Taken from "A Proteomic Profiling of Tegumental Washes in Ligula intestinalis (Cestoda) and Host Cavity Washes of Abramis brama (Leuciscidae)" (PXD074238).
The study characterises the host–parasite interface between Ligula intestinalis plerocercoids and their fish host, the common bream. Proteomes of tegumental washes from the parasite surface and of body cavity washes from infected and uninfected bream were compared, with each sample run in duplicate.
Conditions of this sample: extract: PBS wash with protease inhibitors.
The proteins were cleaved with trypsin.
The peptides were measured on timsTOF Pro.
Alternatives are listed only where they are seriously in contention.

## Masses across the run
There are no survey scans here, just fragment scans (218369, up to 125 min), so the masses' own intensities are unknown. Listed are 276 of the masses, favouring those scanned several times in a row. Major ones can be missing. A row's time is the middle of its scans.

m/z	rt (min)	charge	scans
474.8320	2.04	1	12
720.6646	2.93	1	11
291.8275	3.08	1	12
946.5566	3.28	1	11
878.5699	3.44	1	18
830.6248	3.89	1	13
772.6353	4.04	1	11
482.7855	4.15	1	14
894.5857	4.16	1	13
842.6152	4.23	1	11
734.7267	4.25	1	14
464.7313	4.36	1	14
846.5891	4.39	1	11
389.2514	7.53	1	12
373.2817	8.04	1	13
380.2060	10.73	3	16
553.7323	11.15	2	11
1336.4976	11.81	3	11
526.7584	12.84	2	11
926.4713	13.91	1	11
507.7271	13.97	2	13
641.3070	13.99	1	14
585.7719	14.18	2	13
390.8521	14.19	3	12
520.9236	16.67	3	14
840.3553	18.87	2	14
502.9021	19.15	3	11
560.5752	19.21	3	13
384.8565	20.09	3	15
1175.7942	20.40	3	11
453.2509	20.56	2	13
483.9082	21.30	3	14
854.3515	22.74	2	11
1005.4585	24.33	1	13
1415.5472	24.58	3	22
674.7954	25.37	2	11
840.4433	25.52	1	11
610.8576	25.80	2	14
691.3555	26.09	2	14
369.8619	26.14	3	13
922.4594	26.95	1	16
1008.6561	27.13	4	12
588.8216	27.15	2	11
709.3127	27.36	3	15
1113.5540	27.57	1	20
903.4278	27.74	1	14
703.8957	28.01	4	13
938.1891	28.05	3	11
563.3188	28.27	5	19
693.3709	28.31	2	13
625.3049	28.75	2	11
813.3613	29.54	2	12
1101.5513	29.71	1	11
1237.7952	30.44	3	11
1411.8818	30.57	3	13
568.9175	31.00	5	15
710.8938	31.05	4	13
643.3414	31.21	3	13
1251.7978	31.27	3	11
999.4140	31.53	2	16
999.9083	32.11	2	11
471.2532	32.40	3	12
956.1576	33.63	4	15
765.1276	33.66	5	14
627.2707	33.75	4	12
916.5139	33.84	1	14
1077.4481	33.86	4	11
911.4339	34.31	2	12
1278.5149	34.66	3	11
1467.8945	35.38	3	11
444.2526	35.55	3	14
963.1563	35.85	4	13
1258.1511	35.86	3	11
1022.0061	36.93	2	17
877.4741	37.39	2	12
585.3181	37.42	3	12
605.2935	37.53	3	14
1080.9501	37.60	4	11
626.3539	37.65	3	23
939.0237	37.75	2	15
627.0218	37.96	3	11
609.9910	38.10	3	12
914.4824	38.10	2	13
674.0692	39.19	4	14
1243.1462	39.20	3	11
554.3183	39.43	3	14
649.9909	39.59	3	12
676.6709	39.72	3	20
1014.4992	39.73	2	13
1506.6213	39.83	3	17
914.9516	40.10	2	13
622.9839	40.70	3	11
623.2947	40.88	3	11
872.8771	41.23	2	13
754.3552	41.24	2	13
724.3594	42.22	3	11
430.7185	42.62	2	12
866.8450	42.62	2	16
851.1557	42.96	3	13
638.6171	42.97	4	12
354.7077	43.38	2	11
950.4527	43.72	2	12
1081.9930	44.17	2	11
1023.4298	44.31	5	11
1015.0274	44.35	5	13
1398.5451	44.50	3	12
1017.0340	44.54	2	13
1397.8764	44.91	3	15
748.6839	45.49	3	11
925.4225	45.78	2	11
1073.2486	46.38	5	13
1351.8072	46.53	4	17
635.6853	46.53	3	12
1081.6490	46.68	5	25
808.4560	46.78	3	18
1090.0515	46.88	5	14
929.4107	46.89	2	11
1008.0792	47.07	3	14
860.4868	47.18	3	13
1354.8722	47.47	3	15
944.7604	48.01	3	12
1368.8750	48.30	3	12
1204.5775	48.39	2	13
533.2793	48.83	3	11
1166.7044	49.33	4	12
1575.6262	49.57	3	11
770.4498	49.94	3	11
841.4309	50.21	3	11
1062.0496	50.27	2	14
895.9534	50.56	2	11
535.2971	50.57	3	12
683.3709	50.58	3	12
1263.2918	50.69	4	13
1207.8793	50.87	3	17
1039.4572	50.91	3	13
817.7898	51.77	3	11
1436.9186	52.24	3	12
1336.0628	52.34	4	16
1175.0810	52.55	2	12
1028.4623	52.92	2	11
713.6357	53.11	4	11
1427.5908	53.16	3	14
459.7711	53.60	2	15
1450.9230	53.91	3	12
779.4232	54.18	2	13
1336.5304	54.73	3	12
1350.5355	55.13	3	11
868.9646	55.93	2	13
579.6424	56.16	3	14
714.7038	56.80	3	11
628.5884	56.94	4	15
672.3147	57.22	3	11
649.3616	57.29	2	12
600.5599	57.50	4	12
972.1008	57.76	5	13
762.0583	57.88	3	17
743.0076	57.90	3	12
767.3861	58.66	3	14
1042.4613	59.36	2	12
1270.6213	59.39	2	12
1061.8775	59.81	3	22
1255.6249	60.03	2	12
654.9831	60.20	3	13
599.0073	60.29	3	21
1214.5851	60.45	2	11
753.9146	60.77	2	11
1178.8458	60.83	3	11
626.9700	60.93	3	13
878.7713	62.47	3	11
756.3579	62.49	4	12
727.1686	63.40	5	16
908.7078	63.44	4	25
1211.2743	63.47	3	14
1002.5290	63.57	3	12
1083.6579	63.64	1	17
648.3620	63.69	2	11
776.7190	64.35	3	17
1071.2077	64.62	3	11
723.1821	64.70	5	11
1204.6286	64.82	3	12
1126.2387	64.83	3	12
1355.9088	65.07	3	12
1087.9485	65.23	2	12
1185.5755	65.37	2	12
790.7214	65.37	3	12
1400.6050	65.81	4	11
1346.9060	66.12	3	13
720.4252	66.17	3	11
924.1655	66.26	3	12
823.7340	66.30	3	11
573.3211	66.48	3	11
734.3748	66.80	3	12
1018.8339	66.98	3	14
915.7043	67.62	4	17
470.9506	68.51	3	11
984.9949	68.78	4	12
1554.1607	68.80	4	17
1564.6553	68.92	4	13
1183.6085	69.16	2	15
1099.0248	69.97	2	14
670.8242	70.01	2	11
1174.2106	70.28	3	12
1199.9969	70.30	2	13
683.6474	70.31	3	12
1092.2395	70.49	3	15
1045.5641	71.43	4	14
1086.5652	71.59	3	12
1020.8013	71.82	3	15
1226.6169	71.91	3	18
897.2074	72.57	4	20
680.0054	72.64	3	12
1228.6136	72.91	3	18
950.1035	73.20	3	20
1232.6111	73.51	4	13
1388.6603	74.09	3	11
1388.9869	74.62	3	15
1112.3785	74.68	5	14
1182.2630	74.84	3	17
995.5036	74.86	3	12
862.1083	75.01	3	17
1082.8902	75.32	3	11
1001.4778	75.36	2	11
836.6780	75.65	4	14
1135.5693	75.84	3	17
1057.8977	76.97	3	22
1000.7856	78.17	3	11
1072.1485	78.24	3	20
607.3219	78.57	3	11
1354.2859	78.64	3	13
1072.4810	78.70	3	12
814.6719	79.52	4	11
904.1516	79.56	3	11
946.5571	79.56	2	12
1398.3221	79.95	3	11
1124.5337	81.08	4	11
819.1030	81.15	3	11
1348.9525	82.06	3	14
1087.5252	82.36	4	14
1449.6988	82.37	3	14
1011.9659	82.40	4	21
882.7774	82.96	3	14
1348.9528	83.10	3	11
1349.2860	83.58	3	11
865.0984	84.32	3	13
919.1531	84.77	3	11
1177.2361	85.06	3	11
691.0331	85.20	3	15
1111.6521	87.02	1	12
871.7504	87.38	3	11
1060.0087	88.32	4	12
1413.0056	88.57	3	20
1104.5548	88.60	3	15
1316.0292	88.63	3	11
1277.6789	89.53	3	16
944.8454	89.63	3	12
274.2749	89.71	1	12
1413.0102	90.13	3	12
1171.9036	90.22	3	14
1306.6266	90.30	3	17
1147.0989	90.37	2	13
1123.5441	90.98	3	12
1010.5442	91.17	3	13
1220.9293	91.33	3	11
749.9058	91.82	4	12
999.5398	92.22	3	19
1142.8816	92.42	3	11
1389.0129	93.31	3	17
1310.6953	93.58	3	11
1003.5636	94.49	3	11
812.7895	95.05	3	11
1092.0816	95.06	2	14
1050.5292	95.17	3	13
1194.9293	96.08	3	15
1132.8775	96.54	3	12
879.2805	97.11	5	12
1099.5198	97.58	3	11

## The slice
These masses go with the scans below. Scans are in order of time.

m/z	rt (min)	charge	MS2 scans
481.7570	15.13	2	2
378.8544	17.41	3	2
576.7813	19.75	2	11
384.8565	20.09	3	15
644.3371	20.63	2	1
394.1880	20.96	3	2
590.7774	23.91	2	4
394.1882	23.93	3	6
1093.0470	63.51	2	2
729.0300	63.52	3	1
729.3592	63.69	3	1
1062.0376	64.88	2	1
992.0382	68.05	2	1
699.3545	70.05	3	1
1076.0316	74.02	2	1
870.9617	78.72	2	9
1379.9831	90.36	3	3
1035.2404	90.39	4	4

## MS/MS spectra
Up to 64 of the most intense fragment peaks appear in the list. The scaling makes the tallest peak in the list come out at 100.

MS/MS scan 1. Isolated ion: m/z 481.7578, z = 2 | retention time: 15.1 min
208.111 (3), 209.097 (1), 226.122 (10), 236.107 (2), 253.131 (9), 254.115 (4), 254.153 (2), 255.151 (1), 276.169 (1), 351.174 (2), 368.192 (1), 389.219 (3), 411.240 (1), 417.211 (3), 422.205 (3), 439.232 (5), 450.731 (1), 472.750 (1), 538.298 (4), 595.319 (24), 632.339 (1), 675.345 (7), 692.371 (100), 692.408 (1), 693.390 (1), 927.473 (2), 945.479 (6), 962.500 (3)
Marked peaks:
276.17: y2
439.23: y3
538.30: y4
595.32: y5
692.37: y6
368.19: b3
422.21: y3-NH3
675.35: y6-NH3
253.13: b2-H2O
254.12: b2-NH3
472.75: precursor-H2O(2+)
962.50: precursor
417.21: internal-PGVY
Potential peptides:
- (+27.99)-NKPGVYTR (prob. 85%)

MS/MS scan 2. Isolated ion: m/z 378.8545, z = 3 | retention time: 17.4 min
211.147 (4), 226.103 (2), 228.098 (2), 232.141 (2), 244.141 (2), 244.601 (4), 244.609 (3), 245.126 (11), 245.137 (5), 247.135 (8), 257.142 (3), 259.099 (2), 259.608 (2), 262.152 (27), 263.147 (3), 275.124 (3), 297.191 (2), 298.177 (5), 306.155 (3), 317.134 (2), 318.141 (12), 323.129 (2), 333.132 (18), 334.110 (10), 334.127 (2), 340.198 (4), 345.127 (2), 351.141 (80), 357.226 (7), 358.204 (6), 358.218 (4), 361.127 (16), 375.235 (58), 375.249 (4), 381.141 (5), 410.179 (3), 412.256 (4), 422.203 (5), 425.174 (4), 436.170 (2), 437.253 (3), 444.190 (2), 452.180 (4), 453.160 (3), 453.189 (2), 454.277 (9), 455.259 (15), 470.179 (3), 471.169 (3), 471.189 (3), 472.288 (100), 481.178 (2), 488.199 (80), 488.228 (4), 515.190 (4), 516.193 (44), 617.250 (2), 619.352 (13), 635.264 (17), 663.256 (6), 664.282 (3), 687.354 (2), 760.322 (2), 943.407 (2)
Marked peaks:
262.15: y2
375.24: y3
472.29: y4
619.35: y5
516.19: b5
663.26: b6
760.32: b7
244.14: y2-H2O
245.13: y2-NH3
357.23: y3-H2O
358.20: y3-NH3
454.28: y4-H2O
455.26: y4-NH3
361.13: b4-H2O
323.13: b6-H2O(2+)
488.20: a5
635.26: a6
275.12: internal-HH
298.18: internal-PIS
Potential peptides:
- D(-18.01)GSHHFPISR (prob. 25%)
- DGS(-18.01)HHFPISR (prob. 10%)

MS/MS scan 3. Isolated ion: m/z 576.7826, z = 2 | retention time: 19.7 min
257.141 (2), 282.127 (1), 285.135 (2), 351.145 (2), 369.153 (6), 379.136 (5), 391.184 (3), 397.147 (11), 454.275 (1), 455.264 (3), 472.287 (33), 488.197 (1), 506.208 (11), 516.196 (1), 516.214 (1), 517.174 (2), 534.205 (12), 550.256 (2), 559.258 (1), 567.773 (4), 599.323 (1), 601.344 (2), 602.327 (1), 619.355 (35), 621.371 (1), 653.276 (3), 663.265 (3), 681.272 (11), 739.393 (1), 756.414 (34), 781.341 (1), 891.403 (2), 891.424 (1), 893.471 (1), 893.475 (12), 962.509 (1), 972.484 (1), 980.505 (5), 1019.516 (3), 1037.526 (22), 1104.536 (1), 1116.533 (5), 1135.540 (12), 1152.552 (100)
Marked peaks:
472.29: y4
619.36: y5
756.41: y6
893.48: y7
980.51: y8
1037.53: y9
397.15: b4
534.21: b5
681.27: b6
891.40: b8
454.28: y4-H2O
455.26: y4-NH3
601.34: y5-H2O
602.33: y5-NH3
739.39: y6-NH3
1019.52: y9-H2O
379.14: b4-H2O
516.20: b5-H2O
663.27: b6-H2O
369.15: a4
506.21: a5
653.28: a6
567.77: precursor-H2O(2+)
1152.55: precursor
257.14: internal-HF-CO
285.14: internal-HF
Potential peptides:
- DGSHHFPISR (prob. 99%)

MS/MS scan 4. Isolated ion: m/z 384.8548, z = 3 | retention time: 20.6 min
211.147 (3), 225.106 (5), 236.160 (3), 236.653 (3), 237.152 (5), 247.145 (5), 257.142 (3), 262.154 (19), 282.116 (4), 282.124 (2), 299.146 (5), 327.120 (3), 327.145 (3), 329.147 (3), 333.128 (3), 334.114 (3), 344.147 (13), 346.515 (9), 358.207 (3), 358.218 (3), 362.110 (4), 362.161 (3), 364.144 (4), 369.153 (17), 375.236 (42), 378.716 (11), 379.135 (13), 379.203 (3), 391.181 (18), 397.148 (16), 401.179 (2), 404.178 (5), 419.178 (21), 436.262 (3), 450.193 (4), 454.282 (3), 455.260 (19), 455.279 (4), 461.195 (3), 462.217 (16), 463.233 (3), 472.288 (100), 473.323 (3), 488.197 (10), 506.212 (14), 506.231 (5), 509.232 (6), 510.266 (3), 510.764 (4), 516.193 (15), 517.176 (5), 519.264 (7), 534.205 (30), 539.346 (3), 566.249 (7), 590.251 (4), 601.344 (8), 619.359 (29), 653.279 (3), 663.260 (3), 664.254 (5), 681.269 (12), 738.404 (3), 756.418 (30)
Same neutral mass as scan 3, in a different charge state. Shared peaks include that scan's b4, b5, b6, y4, y5 and y6.
Marked peaks:
262.15: y2
375.24: y3
472.29: y4
619.36: y5
756.42: y6
378.72: y6(2+)
519.26: y9(2+)
346.52: y9(3+)
397.15: b4
534.21: b5
681.27: b6
358.21: y3-NH3
454.28: y4-H2O
455.26: y4-NH3
601.34: y5-H2O
738.40: y6-H2O
510.27: y9-H2O(2+)
510.76: y9-NH3(2+)
379.14: b4-H2O
516.19: b5-H2O
663.26: b6-H2O
369.15: a4
506.21: a5
653.28: a6
344.15: internal-SHH-H2O
362.16: internal-SHH
419.18: internal-GSHH
Potential peptides:
- DGSHHFPISR (prob. 99%)

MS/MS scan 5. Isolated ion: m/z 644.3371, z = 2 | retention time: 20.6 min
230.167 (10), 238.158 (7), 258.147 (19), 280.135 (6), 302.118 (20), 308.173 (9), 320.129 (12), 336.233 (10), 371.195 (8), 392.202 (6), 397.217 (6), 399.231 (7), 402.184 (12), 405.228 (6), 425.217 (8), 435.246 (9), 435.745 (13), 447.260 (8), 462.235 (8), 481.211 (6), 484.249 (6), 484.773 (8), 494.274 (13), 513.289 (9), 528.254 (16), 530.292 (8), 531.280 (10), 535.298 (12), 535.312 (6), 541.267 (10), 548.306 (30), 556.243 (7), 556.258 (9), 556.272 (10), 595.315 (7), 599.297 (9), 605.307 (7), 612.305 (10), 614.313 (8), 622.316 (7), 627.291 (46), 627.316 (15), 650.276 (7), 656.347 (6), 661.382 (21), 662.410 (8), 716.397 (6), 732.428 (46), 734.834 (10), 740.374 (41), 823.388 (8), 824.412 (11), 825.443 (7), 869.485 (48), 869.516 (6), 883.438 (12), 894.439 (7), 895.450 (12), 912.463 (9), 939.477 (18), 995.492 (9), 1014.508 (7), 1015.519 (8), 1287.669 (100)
Marked peaks:
447.26: y4
548.31: y5
661.38: y6
732.43: y7
869.49: y8
435.25: y8(2+)
484.77: y9(2+)
535.30: y10(2+)
320.13: b3
556.26: b5
627.29: b6
740.37: b7
912.46: b9
258.15: y2-NH3
530.29: y5-H2O
531.28: y5-NH3
302.12: b3-H2O
894.44: b9-H2O
995.49: b10-H2O
599.30: a6
1287.67: precursor
308.17: internal-VHA
425.22: internal-STVH
Potential peptides:
- MSTVHAITATQK (prob. 99%)

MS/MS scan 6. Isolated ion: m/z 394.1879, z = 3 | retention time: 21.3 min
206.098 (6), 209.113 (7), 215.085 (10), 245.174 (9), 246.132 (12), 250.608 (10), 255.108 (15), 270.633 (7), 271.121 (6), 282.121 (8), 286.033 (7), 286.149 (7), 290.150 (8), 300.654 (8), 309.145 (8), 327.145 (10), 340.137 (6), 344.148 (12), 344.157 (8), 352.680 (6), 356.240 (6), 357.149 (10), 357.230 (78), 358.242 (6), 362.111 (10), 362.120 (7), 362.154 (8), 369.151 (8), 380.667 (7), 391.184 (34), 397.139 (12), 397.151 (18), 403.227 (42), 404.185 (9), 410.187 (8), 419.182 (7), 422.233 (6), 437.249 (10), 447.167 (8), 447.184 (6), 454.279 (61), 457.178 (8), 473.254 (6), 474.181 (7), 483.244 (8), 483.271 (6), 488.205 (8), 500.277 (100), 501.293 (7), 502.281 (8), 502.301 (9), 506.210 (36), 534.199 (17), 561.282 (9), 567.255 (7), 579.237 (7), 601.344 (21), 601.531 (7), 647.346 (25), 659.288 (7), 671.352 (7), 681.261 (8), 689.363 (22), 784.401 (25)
Compared with scan 3, the neutral mass is about 27.99 Da heavier. Shared peaks include that scan's b4, b5 and b6. Moved by the same mass: that scan's y4 to 500.28, y5 to 647.35, y6 to 784.40.
Marked peaks:
403.23: y3
500.28: y4
647.35: y5
784.40: y6
397.14: b4
534.20: b5
681.26: b6
483.24: y4-NH3
369.15: a4
362.15: internal-SHH
Potential peptides:
- DGSHHFPIS(+27.99)R (prob. 85%)

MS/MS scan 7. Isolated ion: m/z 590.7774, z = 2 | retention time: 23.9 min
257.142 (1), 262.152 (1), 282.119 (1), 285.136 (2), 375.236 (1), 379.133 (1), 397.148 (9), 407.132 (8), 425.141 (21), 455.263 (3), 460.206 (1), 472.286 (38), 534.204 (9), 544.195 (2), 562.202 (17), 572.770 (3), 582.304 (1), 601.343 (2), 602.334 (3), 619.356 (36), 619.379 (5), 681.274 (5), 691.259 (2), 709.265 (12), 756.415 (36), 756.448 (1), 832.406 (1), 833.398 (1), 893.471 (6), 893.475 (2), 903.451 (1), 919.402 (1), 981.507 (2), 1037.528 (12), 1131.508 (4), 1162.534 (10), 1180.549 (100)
Relative to scan 3, this peptide measures about 27.99 Da heavier. Recurring here: that scan's y4, y5, y6, y7 and y9. Shifted by that mass: that scan's b4 to 425.14, b5 to 562.20, b6 to 709.27, b8 to 919.40.
Marked peaks:
262.15: y2
375.24: y3
472.29: y4
619.36: y5
756.42: y6
893.48: y7
1037.53: y9
425.14: b4
562.20: b5
709.27: b6
919.40: b8
460.21: b8(2+)
455.26: y4-NH3
601.34: y5-H2O
602.33: y5-NH3
407.13: b4-H2O
544.20: b5-H2O
691.26: b6-H2O
397.15: a4
534.20: a5
681.27: a6
1180.55: precursor
257.14: internal-HF-CO
282.12: internal-GSH
285.14: internal-HF
Potential peptides:
- (+27.99)-DGSHHFPISR (prob. 85%)

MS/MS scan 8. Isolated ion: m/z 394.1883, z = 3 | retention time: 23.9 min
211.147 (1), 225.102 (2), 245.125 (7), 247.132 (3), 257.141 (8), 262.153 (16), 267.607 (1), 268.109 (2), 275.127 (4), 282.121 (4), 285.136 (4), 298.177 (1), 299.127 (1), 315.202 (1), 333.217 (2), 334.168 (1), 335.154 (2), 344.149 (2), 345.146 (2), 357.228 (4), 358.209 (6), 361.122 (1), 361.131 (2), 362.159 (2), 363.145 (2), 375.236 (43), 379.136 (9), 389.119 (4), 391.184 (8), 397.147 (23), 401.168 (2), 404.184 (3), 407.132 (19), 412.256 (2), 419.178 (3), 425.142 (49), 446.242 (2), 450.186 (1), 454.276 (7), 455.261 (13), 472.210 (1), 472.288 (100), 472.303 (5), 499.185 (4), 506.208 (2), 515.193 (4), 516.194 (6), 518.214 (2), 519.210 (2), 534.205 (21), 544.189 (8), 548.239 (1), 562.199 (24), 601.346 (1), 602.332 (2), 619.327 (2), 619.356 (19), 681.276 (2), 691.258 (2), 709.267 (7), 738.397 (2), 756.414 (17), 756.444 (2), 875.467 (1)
The same neutral mass as scan 7, at another charge and at about the same time. Shared peaks include that scan's b4, b5, b6, y2, y3, y4, y5 and y6.
Marked peaks:
262.15: y2
375.24: y3
472.29: y4
619.36: y5
756.41: y6
425.14: b4
562.20: b5
709.27: b6
245.13: y2-NH3
357.23: y3-H2O
358.21: y3-NH3
454.28: y4-H2O
455.26: y4-NH3
601.35: y5-H2O
602.33: y5-NH3
738.40: y6-H2O
875.47: y7-H2O
407.13: b4-H2O
544.19: b5-H2O
691.26: b6-H2O
397.15: a4
534.21: a5
681.28: a6
247.13: internal-HH-CO
257.14: internal-HF-CO
275.13: internal-HH
282.12: internal-GSH
285.14: internal-HF
298.18: internal-PIS
344.15: internal-SHH-H2O
362.16: internal-SHH
419.18: internal-GSHH
Potential peptides:
- (+27.99)-DGSHHFPISR (prob. 90%)

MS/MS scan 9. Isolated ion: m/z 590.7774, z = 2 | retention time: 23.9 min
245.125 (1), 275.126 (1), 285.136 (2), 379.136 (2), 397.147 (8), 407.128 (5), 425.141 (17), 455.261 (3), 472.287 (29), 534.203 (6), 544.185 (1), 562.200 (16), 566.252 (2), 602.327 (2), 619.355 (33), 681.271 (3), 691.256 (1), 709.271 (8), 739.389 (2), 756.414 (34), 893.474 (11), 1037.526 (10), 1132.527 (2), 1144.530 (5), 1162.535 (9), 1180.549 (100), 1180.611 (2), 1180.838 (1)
Same precursor as scan 7 and at about the same time. Recurring here: scan 7's b4, b5, b6, y4, y5, y6, y7 and y9.
Marked peaks:
472.29: y4
619.36: y5
756.41: y6
893.47: y7
1037.53: y9
425.14: b4
562.20: b5
709.27: b6
245.13: y2-NH3
455.26: y4-NH3
602.33: y5-NH3
739.39: y6-NH3
407.13: b4-H2O
544.19: b5-H2O
691.26: b6-H2O
397.15: a4
534.20: a5
681.27: a6
1180.55: precursor
275.13: internal-HH
285.14: internal-HF
Potential peptides:
- (+27.99)-DGSHHFPISR (prob. 90%)

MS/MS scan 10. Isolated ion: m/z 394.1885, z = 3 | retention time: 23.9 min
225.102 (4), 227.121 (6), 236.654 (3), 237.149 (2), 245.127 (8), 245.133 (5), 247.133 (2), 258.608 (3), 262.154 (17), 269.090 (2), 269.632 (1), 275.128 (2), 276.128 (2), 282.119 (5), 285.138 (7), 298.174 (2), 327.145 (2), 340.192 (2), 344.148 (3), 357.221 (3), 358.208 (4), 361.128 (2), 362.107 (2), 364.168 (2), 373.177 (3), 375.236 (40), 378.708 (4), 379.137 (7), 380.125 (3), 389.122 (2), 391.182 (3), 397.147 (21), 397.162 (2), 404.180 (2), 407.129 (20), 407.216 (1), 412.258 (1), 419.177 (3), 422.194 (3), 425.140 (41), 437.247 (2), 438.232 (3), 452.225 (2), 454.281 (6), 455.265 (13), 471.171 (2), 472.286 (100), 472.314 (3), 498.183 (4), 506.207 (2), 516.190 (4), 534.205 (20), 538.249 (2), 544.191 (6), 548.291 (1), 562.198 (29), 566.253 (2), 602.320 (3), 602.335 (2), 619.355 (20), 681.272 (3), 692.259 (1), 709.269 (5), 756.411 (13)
The same precursor as scan 8 and at about the same time. Shared peaks include scan 8's b4, b5, b6, y2, y3, y4, y5 and y6.
Marked peaks:
262.15: y2
375.24: y3
472.29: y4
619.36: y5
756.41: y6
378.71: y6(2+)
425.14: b4
562.20: b5
709.27: b6
245.13: y2-NH3
357.22: y3-H2O
358.21: y3-NH3
454.28: y4-H2O
455.27: y4-NH3
602.34: y5-NH3
438.23: y7-H2O(2+)
407.13: b4-H2O
544.19: b5-H2O
397.15: a4
534.21: a5
681.27: a6
282.12: internal-GSH
298.17: internal-PIS
419.18: internal-GSHH
422.19: internal-HHF
Potential peptides:
- (+27.99)-DGSHHFPISR (prob. 90%)

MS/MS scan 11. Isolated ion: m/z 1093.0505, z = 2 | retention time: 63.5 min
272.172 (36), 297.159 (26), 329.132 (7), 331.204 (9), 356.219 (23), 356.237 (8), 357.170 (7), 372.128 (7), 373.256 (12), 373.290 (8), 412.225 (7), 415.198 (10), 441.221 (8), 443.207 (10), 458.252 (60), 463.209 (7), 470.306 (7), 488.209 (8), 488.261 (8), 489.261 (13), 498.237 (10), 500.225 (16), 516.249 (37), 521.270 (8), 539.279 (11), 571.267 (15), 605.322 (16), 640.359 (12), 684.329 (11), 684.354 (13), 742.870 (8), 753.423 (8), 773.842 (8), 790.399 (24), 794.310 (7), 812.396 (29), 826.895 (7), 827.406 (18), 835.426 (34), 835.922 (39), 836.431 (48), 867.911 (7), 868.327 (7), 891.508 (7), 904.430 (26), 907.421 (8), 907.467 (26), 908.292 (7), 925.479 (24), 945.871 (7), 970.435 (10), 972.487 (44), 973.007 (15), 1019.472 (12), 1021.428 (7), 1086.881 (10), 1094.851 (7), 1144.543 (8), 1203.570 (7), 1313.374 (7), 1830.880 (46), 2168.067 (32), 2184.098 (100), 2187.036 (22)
Marked peaks:
272.17: y2
458.25: y3
605.32: y4
790.40: y6
1019.47: y8
835.43: y14(2+)
356.22: b3
516.25: b4
812.40: b7
925.48: b8
441.22: y3-NH3
742.87: y12-NH3(2+)
498.24: b4-H2O
907.47: b8-H2O
835.92: y14(2+) iso1
Potential peptides:
- EILC(+57.02)PAQIQLDNGQFWPR (prob. 99%)

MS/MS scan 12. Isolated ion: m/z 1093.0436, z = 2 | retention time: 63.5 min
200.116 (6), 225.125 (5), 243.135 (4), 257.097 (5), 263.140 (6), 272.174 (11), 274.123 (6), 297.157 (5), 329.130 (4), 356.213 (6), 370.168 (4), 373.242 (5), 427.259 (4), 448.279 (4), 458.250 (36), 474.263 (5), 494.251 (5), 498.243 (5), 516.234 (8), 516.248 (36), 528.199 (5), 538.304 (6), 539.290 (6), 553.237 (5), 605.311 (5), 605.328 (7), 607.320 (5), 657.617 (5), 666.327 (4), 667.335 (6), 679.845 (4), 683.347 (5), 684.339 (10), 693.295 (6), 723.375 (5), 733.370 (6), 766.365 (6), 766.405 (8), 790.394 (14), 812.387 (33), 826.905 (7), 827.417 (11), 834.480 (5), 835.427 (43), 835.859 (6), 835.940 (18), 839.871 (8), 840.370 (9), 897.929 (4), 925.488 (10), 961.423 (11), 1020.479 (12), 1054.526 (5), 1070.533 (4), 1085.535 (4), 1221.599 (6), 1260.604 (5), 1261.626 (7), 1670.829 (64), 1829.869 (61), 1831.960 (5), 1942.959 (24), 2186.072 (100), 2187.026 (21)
Same precursor as scan 11 and at about the same time. Shared peaks include that scan's b4, b7, b8, y2, y3, y4, y6 and y14(2+).
Marked peaks:
272.17: y2
458.25: y3
605.31: y4
733.37: y5
790.39: y6
1260.60: y10
835.43: y14(2+)
1829.87: y15
1942.96: y16
243.14: b2
356.21: b3
516.25: b4
684.34: b6
812.39: b7
925.49: b8
826.91: y14-NH3(2+)
225.13: b2-H2O
498.24: b4-H2O
666.33: b6-H2O
274.12: internal-LC(+57.02)
297.16: internal-PAQ
Potential peptides:
- EILC(+57.02)PAQIQLDNGQFWPR (prob. 99%)

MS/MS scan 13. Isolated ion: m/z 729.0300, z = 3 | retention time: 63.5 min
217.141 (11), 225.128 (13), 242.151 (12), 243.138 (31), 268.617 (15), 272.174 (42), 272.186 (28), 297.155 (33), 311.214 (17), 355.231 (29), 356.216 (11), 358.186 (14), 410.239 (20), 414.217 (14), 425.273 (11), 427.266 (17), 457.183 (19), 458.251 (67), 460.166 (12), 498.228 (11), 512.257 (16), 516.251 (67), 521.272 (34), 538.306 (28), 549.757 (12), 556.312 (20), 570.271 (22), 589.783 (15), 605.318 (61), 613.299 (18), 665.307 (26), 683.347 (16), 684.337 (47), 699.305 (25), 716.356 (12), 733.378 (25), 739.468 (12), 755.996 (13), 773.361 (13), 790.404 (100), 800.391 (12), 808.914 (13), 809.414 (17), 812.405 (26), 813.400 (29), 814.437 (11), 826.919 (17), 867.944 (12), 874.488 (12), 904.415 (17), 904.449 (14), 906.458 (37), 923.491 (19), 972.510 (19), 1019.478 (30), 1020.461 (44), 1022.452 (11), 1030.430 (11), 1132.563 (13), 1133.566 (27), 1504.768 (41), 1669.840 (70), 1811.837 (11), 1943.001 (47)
The same neutral mass as scan 12, at another charge and at about the same time. Shared peaks include scan 12's b4, b6, b7, y2, y3, y4, y5 and y6.
Marked peaks:
272.17: y2
458.25: y3
605.32: y4
733.38: y5
790.40: y6
904.45: y7
1019.48: y8
1132.56: y9
1669.84: y14
243.14: b2
356.22: b3
516.25: b4
613.30: b5
684.34: b6
812.41: b7
716.36: y5-NH3
773.36: y6-NH3
826.92: y14-NH3(2+)
1811.84: y15-H2O
225.13: b2-H2O
498.23: b4-H2O
242.15: internal-QI
297.16: internal-PAQ
410.24: internal-PAQI
Potential peptides:
- EILC(+57.02)PAQIQLDNGQFWPR (prob. 99%)

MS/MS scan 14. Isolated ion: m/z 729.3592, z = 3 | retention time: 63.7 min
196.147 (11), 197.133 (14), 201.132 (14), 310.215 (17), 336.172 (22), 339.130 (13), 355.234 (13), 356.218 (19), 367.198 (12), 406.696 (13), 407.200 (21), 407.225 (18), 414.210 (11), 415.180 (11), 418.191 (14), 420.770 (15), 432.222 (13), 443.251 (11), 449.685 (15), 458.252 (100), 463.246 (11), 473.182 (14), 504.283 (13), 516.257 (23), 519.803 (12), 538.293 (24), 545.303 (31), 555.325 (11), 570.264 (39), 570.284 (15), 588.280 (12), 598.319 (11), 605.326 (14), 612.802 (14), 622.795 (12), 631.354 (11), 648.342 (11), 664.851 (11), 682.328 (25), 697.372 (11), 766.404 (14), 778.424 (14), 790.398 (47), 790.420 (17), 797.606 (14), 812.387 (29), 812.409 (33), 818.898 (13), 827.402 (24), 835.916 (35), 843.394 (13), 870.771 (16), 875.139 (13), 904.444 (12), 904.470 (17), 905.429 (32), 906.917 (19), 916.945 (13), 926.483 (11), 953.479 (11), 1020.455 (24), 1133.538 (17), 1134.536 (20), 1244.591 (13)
Relative to scan 11, this peptide measures about 0.97 Da heavier. Recurring here: scan 11's b3, b4, b7, y3, y4 and y6. Shifted by that mass, divided by the ion's charge: scan 11's y8 to 1020.46, y14(2+) to 835.92.
Marked peaks:
458.25: y3
605.33: y4
367.20: y5(2+)
790.40: y6
905.43: y7
1020.46: y8
1133.54: y9
835.92: y14(2+)
356.22: b3
516.26: b4
812.39: b7
1244.59: y10-NH3
622.80: y10-NH3(2+)
827.40: y14-NH3(2+)
906.92: y15-H2O(2+)
355.23: internal-IQL
1134.54: y9 iso1
Potential peptides:
- EILC(+57.02)PAQIQLDN(+0.98)GQFWPR (prob. 98%)

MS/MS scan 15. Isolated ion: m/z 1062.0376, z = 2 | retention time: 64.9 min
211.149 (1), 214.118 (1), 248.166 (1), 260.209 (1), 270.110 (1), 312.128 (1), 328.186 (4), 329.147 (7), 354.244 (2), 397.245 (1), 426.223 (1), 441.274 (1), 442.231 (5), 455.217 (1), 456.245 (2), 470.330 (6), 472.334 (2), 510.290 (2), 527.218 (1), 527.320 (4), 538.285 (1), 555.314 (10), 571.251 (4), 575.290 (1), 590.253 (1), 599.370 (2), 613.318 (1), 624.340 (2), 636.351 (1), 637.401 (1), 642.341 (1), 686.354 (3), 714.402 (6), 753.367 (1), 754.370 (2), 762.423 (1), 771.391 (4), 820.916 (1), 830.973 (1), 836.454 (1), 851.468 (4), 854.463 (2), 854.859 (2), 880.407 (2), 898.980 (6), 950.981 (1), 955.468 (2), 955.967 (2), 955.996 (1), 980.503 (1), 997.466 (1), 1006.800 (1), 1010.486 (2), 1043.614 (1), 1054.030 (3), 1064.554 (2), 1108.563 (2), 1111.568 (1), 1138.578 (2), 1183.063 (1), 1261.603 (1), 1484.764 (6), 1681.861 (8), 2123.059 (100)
Marked peaks:
470.33: y4
599.37: y5
714.40: y6
851.47: y7
980.50: y8
1108.56: y9
1681.86: y14
955.47: y16(2+)
214.12: b2
329.15: b3
442.23: b4
555.31: b5
642.34: b6
771.39: b7
538.29: b5-NH3
624.34: b6-H2O
753.37: b7-H2O
754.37: b7-NH3
527.32: a5
2123.06: precursor
328.19: internal-VDL
455.22: internal-DEPI
955.97: y16(2+) iso1
Potential peptides:
- NVDLLSEMLQEHDEPILK (prob. 99%)

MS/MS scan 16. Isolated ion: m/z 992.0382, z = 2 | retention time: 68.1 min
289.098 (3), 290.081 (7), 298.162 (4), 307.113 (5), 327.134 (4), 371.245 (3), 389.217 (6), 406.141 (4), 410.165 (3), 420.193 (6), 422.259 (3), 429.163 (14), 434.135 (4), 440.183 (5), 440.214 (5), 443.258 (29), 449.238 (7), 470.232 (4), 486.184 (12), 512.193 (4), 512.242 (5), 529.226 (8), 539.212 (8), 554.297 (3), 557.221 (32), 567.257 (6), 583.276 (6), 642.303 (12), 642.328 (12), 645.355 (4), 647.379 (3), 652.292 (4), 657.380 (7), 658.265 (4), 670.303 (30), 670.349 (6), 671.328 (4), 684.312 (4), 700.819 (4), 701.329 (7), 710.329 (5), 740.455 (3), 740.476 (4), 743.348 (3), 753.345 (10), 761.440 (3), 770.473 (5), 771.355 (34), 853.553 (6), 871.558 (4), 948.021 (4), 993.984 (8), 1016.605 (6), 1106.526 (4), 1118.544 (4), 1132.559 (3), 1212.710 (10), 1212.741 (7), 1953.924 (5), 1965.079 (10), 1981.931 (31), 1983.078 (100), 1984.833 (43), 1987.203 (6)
Marked peaks:
443.26: y5
740.48: y8
853.55: y9
1212.74: y12
429.16: b4
486.18: b5
557.22: b6
670.30: b7
771.36: b8
740.46: y15-H2O(2+)
539.21: b6-H2O
652.29: b7-H2O
753.35: b8-H2O
529.23: a6
1983.08: precursor
583.28: internal-PDEGAI
Potential peptides:
- SPDEGAITPVYLALLPAGAK (prob. 90%)

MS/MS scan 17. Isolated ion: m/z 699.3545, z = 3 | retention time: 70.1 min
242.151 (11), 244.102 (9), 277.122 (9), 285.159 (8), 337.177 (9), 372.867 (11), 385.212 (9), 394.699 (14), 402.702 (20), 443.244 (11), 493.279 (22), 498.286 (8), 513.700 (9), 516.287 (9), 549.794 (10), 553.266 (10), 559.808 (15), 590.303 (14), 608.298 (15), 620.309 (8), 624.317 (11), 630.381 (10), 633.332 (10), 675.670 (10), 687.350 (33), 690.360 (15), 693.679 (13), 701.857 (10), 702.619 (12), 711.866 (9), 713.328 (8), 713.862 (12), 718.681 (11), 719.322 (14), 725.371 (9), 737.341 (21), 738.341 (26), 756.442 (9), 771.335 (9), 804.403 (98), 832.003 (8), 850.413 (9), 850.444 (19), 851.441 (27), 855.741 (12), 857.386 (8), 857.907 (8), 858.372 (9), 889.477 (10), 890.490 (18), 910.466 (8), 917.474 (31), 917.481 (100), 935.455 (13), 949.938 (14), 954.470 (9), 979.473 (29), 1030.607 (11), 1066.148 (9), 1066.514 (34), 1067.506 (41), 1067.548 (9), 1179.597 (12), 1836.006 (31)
Marked peaks:
493.28: y5
608.30: y6
737.34: y7
850.44: y8
979.47: y9
1066.51: y10
1179.60: y11
590.30: y11(2+)
385.21: b3
633.33: b5
690.36: b6
804.40: b7
402.70: b7(2+)
917.48: b8
719.32: y7-H2O
857.91: b16-NH3(2+)
693.68: precursor-NH3(3+)
285.16: internal-GNI
Potential peptides:
- RIDFTGNIISEIEDGAFAK (prob. 99%)

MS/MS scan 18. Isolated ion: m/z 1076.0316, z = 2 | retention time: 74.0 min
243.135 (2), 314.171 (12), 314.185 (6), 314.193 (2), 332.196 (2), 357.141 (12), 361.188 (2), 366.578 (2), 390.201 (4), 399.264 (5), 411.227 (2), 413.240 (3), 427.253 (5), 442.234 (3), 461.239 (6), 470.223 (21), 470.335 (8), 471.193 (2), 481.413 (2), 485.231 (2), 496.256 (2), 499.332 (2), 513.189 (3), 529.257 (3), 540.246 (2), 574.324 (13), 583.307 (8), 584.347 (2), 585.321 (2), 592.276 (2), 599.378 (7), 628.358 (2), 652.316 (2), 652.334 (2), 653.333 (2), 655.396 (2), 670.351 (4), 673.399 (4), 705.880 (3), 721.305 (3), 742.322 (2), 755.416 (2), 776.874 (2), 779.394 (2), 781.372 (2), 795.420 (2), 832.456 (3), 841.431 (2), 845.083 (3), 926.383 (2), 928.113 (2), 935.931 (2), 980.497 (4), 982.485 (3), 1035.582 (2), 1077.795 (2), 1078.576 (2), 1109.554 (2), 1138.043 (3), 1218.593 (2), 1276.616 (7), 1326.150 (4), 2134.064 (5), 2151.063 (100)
Marked peaks:
470.34: y4
599.38: y5
980.50: y8
841.43: y14(2+)
357.14: b3
470.22: b4
583.31: b5
670.35: b6
652.33: b6-H2O
781.37: b7-H2O
442.23: a4
2151.06: precursor
Potential peptides:
- (+27.99)-NVDLLSEMLQEHDEPILK (prob. 40%)

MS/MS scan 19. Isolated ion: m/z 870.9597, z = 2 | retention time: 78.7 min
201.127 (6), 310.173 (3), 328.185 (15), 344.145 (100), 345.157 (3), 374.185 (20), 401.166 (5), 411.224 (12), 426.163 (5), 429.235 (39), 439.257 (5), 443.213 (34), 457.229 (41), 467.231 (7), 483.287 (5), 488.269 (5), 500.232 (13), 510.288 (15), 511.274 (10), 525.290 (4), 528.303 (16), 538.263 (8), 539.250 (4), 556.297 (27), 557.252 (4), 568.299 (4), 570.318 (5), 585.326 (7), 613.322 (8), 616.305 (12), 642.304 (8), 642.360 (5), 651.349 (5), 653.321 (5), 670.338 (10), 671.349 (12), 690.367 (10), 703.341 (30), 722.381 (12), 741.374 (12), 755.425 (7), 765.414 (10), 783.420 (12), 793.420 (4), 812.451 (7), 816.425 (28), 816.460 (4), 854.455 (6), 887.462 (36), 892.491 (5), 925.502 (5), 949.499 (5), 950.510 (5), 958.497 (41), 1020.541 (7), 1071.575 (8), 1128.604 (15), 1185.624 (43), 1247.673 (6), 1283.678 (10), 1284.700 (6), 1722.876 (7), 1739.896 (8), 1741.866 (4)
Marked peaks:
374.19: y3
616.31: y5
703.34: y6
816.43: y7
887.46: y8
958.50: y9
1071.58: y10
1128.60: y11
1185.62: y12
1284.70: y13
344.15: b3
457.23: b4
556.30: b5
613.32: b6
670.34: b7
783.42: b8
854.46: b9
925.50: b10
765.41: b8-H2O
201.13: a2
429.24: a4
528.30: a5
585.33: a6
755.43: a8
328.19: internal-DLV
443.21: internal-DDLV
Potential peptides:
- IDDLVGGLAALSELHAF (prob. 99%)

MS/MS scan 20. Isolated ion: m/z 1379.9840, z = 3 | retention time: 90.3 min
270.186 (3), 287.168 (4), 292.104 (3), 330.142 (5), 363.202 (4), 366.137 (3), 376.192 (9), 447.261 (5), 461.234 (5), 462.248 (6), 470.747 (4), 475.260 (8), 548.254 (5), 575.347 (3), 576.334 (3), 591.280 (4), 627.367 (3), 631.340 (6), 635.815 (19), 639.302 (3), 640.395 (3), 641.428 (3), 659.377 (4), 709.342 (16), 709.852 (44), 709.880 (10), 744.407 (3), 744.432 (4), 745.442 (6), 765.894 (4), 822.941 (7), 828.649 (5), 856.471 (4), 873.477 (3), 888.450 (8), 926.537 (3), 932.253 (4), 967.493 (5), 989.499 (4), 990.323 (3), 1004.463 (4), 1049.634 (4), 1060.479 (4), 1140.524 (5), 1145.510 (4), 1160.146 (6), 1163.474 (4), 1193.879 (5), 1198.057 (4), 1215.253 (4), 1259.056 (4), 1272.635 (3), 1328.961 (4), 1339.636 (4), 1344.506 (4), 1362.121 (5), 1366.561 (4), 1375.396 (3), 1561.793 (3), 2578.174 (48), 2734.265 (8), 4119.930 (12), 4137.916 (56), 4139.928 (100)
Marked peaks:
1060.48: y8
635.82: y10(2+)
709.34: y11(2+)
765.89: y12(2+)
2578.17: y21
2734.27: y23
461.23: b4
631.34: b6
744.43: b7
873.48: b8
548.25: y4-H2O
1140.52: y18-NH3(2+)
Potential peptides:
- FVDVLGLEDESLSGVPSPC(+57.02)C(+57.02)AMMLLFPLTQQHEDFR (prob. 90%)

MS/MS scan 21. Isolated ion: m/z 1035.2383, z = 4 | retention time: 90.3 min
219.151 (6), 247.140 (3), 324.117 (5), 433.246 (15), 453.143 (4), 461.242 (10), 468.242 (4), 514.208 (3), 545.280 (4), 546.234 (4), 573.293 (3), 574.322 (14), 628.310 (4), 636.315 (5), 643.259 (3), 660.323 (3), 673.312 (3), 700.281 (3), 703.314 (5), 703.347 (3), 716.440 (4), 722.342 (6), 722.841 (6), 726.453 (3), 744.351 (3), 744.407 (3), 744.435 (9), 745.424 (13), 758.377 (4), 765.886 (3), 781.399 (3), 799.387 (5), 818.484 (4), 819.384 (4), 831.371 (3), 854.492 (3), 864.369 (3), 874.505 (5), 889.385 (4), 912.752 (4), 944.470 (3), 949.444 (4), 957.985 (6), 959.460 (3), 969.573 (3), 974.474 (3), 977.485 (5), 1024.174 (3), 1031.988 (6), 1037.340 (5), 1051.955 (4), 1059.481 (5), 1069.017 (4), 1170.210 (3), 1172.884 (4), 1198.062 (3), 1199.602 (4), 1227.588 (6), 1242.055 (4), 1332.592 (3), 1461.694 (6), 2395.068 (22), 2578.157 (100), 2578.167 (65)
Same neutral mass as scan 20, at another charge and at about the same time. Shared peaks include that scan's b4, b7, y12(2+) and y21.
Marked peaks:
703.31: y5
831.37: y6
765.89: y12(2+)
1069.02: y17(2+)
2578.17: y21
247.14: b2
461.24: b4
574.32: b5
744.44: b7
1461.69: b14
944.47: y15-H2O(2+)
219.15: a2
433.25: a4
Potential peptides:
- FVDVLGLEDESLSGVPSPC(+57.02)C(+57.02)AMMLLFPLTQQHEDFR (prob. 90%)

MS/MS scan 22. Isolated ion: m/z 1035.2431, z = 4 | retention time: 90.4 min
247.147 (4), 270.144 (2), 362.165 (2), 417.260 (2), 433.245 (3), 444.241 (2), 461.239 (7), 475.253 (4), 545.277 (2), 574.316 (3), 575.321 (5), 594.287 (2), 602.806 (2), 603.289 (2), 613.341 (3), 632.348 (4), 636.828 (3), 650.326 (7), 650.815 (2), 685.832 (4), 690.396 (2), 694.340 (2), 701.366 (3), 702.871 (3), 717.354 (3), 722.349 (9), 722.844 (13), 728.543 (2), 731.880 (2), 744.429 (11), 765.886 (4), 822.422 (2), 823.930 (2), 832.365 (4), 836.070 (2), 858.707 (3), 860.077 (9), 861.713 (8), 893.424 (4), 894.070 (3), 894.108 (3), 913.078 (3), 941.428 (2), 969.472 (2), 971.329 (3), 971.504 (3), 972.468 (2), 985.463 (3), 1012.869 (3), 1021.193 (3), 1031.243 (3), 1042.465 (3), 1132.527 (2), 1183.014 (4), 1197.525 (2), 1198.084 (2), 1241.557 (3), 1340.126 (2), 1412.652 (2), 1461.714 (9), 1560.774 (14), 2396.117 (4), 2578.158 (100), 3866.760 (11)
Same neutral mass as scan 20, at another charge and at about the same time. The peaks in common include scan 20's b4, b7, y12(2+) and y21.
Marked peaks:
765.89: y12(2+)
822.42: y13(2+)
1197.53: y19(2+)
2578.16: y21
860.08: y21(3+)
247.15: b2
362.17: b3
461.24: b4
574.32: b5
744.43: b7
1461.71: b14
1560.77: b15
941.43: y7-H2O
1042.47: y8-H2O
613.34: b6-H2O
433.25: a4
Potential peptides:
- FVDVLGLEDESLSGVPSPC(+57.02)C(+57.02)AMMLLFPLTQQHEDFR (prob. 90%)

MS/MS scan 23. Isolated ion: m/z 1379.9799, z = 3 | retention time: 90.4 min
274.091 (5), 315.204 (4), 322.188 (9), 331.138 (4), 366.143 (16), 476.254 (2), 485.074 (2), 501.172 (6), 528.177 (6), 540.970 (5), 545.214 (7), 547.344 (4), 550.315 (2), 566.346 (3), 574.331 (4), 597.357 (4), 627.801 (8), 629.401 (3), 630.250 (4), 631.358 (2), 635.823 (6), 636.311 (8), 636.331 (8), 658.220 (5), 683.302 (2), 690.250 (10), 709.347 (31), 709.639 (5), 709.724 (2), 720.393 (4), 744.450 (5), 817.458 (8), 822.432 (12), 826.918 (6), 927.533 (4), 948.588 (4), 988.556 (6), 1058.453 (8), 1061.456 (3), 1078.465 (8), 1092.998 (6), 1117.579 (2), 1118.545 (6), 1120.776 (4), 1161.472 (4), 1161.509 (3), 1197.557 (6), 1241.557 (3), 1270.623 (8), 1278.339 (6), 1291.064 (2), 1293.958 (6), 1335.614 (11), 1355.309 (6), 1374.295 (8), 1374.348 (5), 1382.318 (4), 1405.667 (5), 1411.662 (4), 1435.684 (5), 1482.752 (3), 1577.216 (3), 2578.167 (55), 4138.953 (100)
The same precursor as scan 20 and at about the same time. Shared peaks include scan 20's y10(2+), y11(2+) and y21.
Marked peaks:
322.19: y2
1270.62: y10
635.82: y10(2+)
709.35: y11(2+)
822.43: y13(2+)
1197.56: y19(2+)
2578.17: y21
574.33: b5
1374.30: precursor-NH3(3+)
Potential peptides:
- FVDVLGLEDESLSGVPSPC(+57.02)C(+57.02)AMMLLFPLTQQHEDFR (prob. 60%)

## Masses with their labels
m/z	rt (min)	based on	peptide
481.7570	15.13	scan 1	(+27.99)-NKPGVYTR
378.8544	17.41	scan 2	D(-18.01)GSHHFPISR (only a guess)
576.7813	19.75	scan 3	DGSHHFPISR
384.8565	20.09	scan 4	DGSHHFPISR
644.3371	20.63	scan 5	MSTVHAITATQK
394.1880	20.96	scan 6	DGSHHFPIS(+27.99)R
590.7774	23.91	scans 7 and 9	(+27.99)-DGSHHFPISR
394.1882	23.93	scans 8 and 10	(+27.99)-DGSHHFPISR
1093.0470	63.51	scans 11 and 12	EILC(+57.02)PAQIQLDNGQFWPR
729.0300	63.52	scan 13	EILC(+57.02)PAQIQLDNGQFWPR
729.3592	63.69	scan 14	EILC(+57.02)PAQIQLDN(+0.98)GQFWPR
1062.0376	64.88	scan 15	NVDLLSEMLQEHDEPILK
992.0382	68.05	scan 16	SPDEGAITPVYLALLPAGAK
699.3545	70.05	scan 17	RIDFTGNIISEIEDGAFAK
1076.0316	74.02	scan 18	(+27.99)-NVDLLSEMLQEHDEPILK (only a guess)
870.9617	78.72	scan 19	IDDLVGGLAALSELHAF
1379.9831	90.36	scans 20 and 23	FVDVLGLEDESLSGVPSPC(+57.02)C(+57.02)AMMLLFPLTQQHEDFR
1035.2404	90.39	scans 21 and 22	FVDVLGLEDESLSGVPSPC(+57.02)C(+57.02)AMMLLFPLTQQHEDFR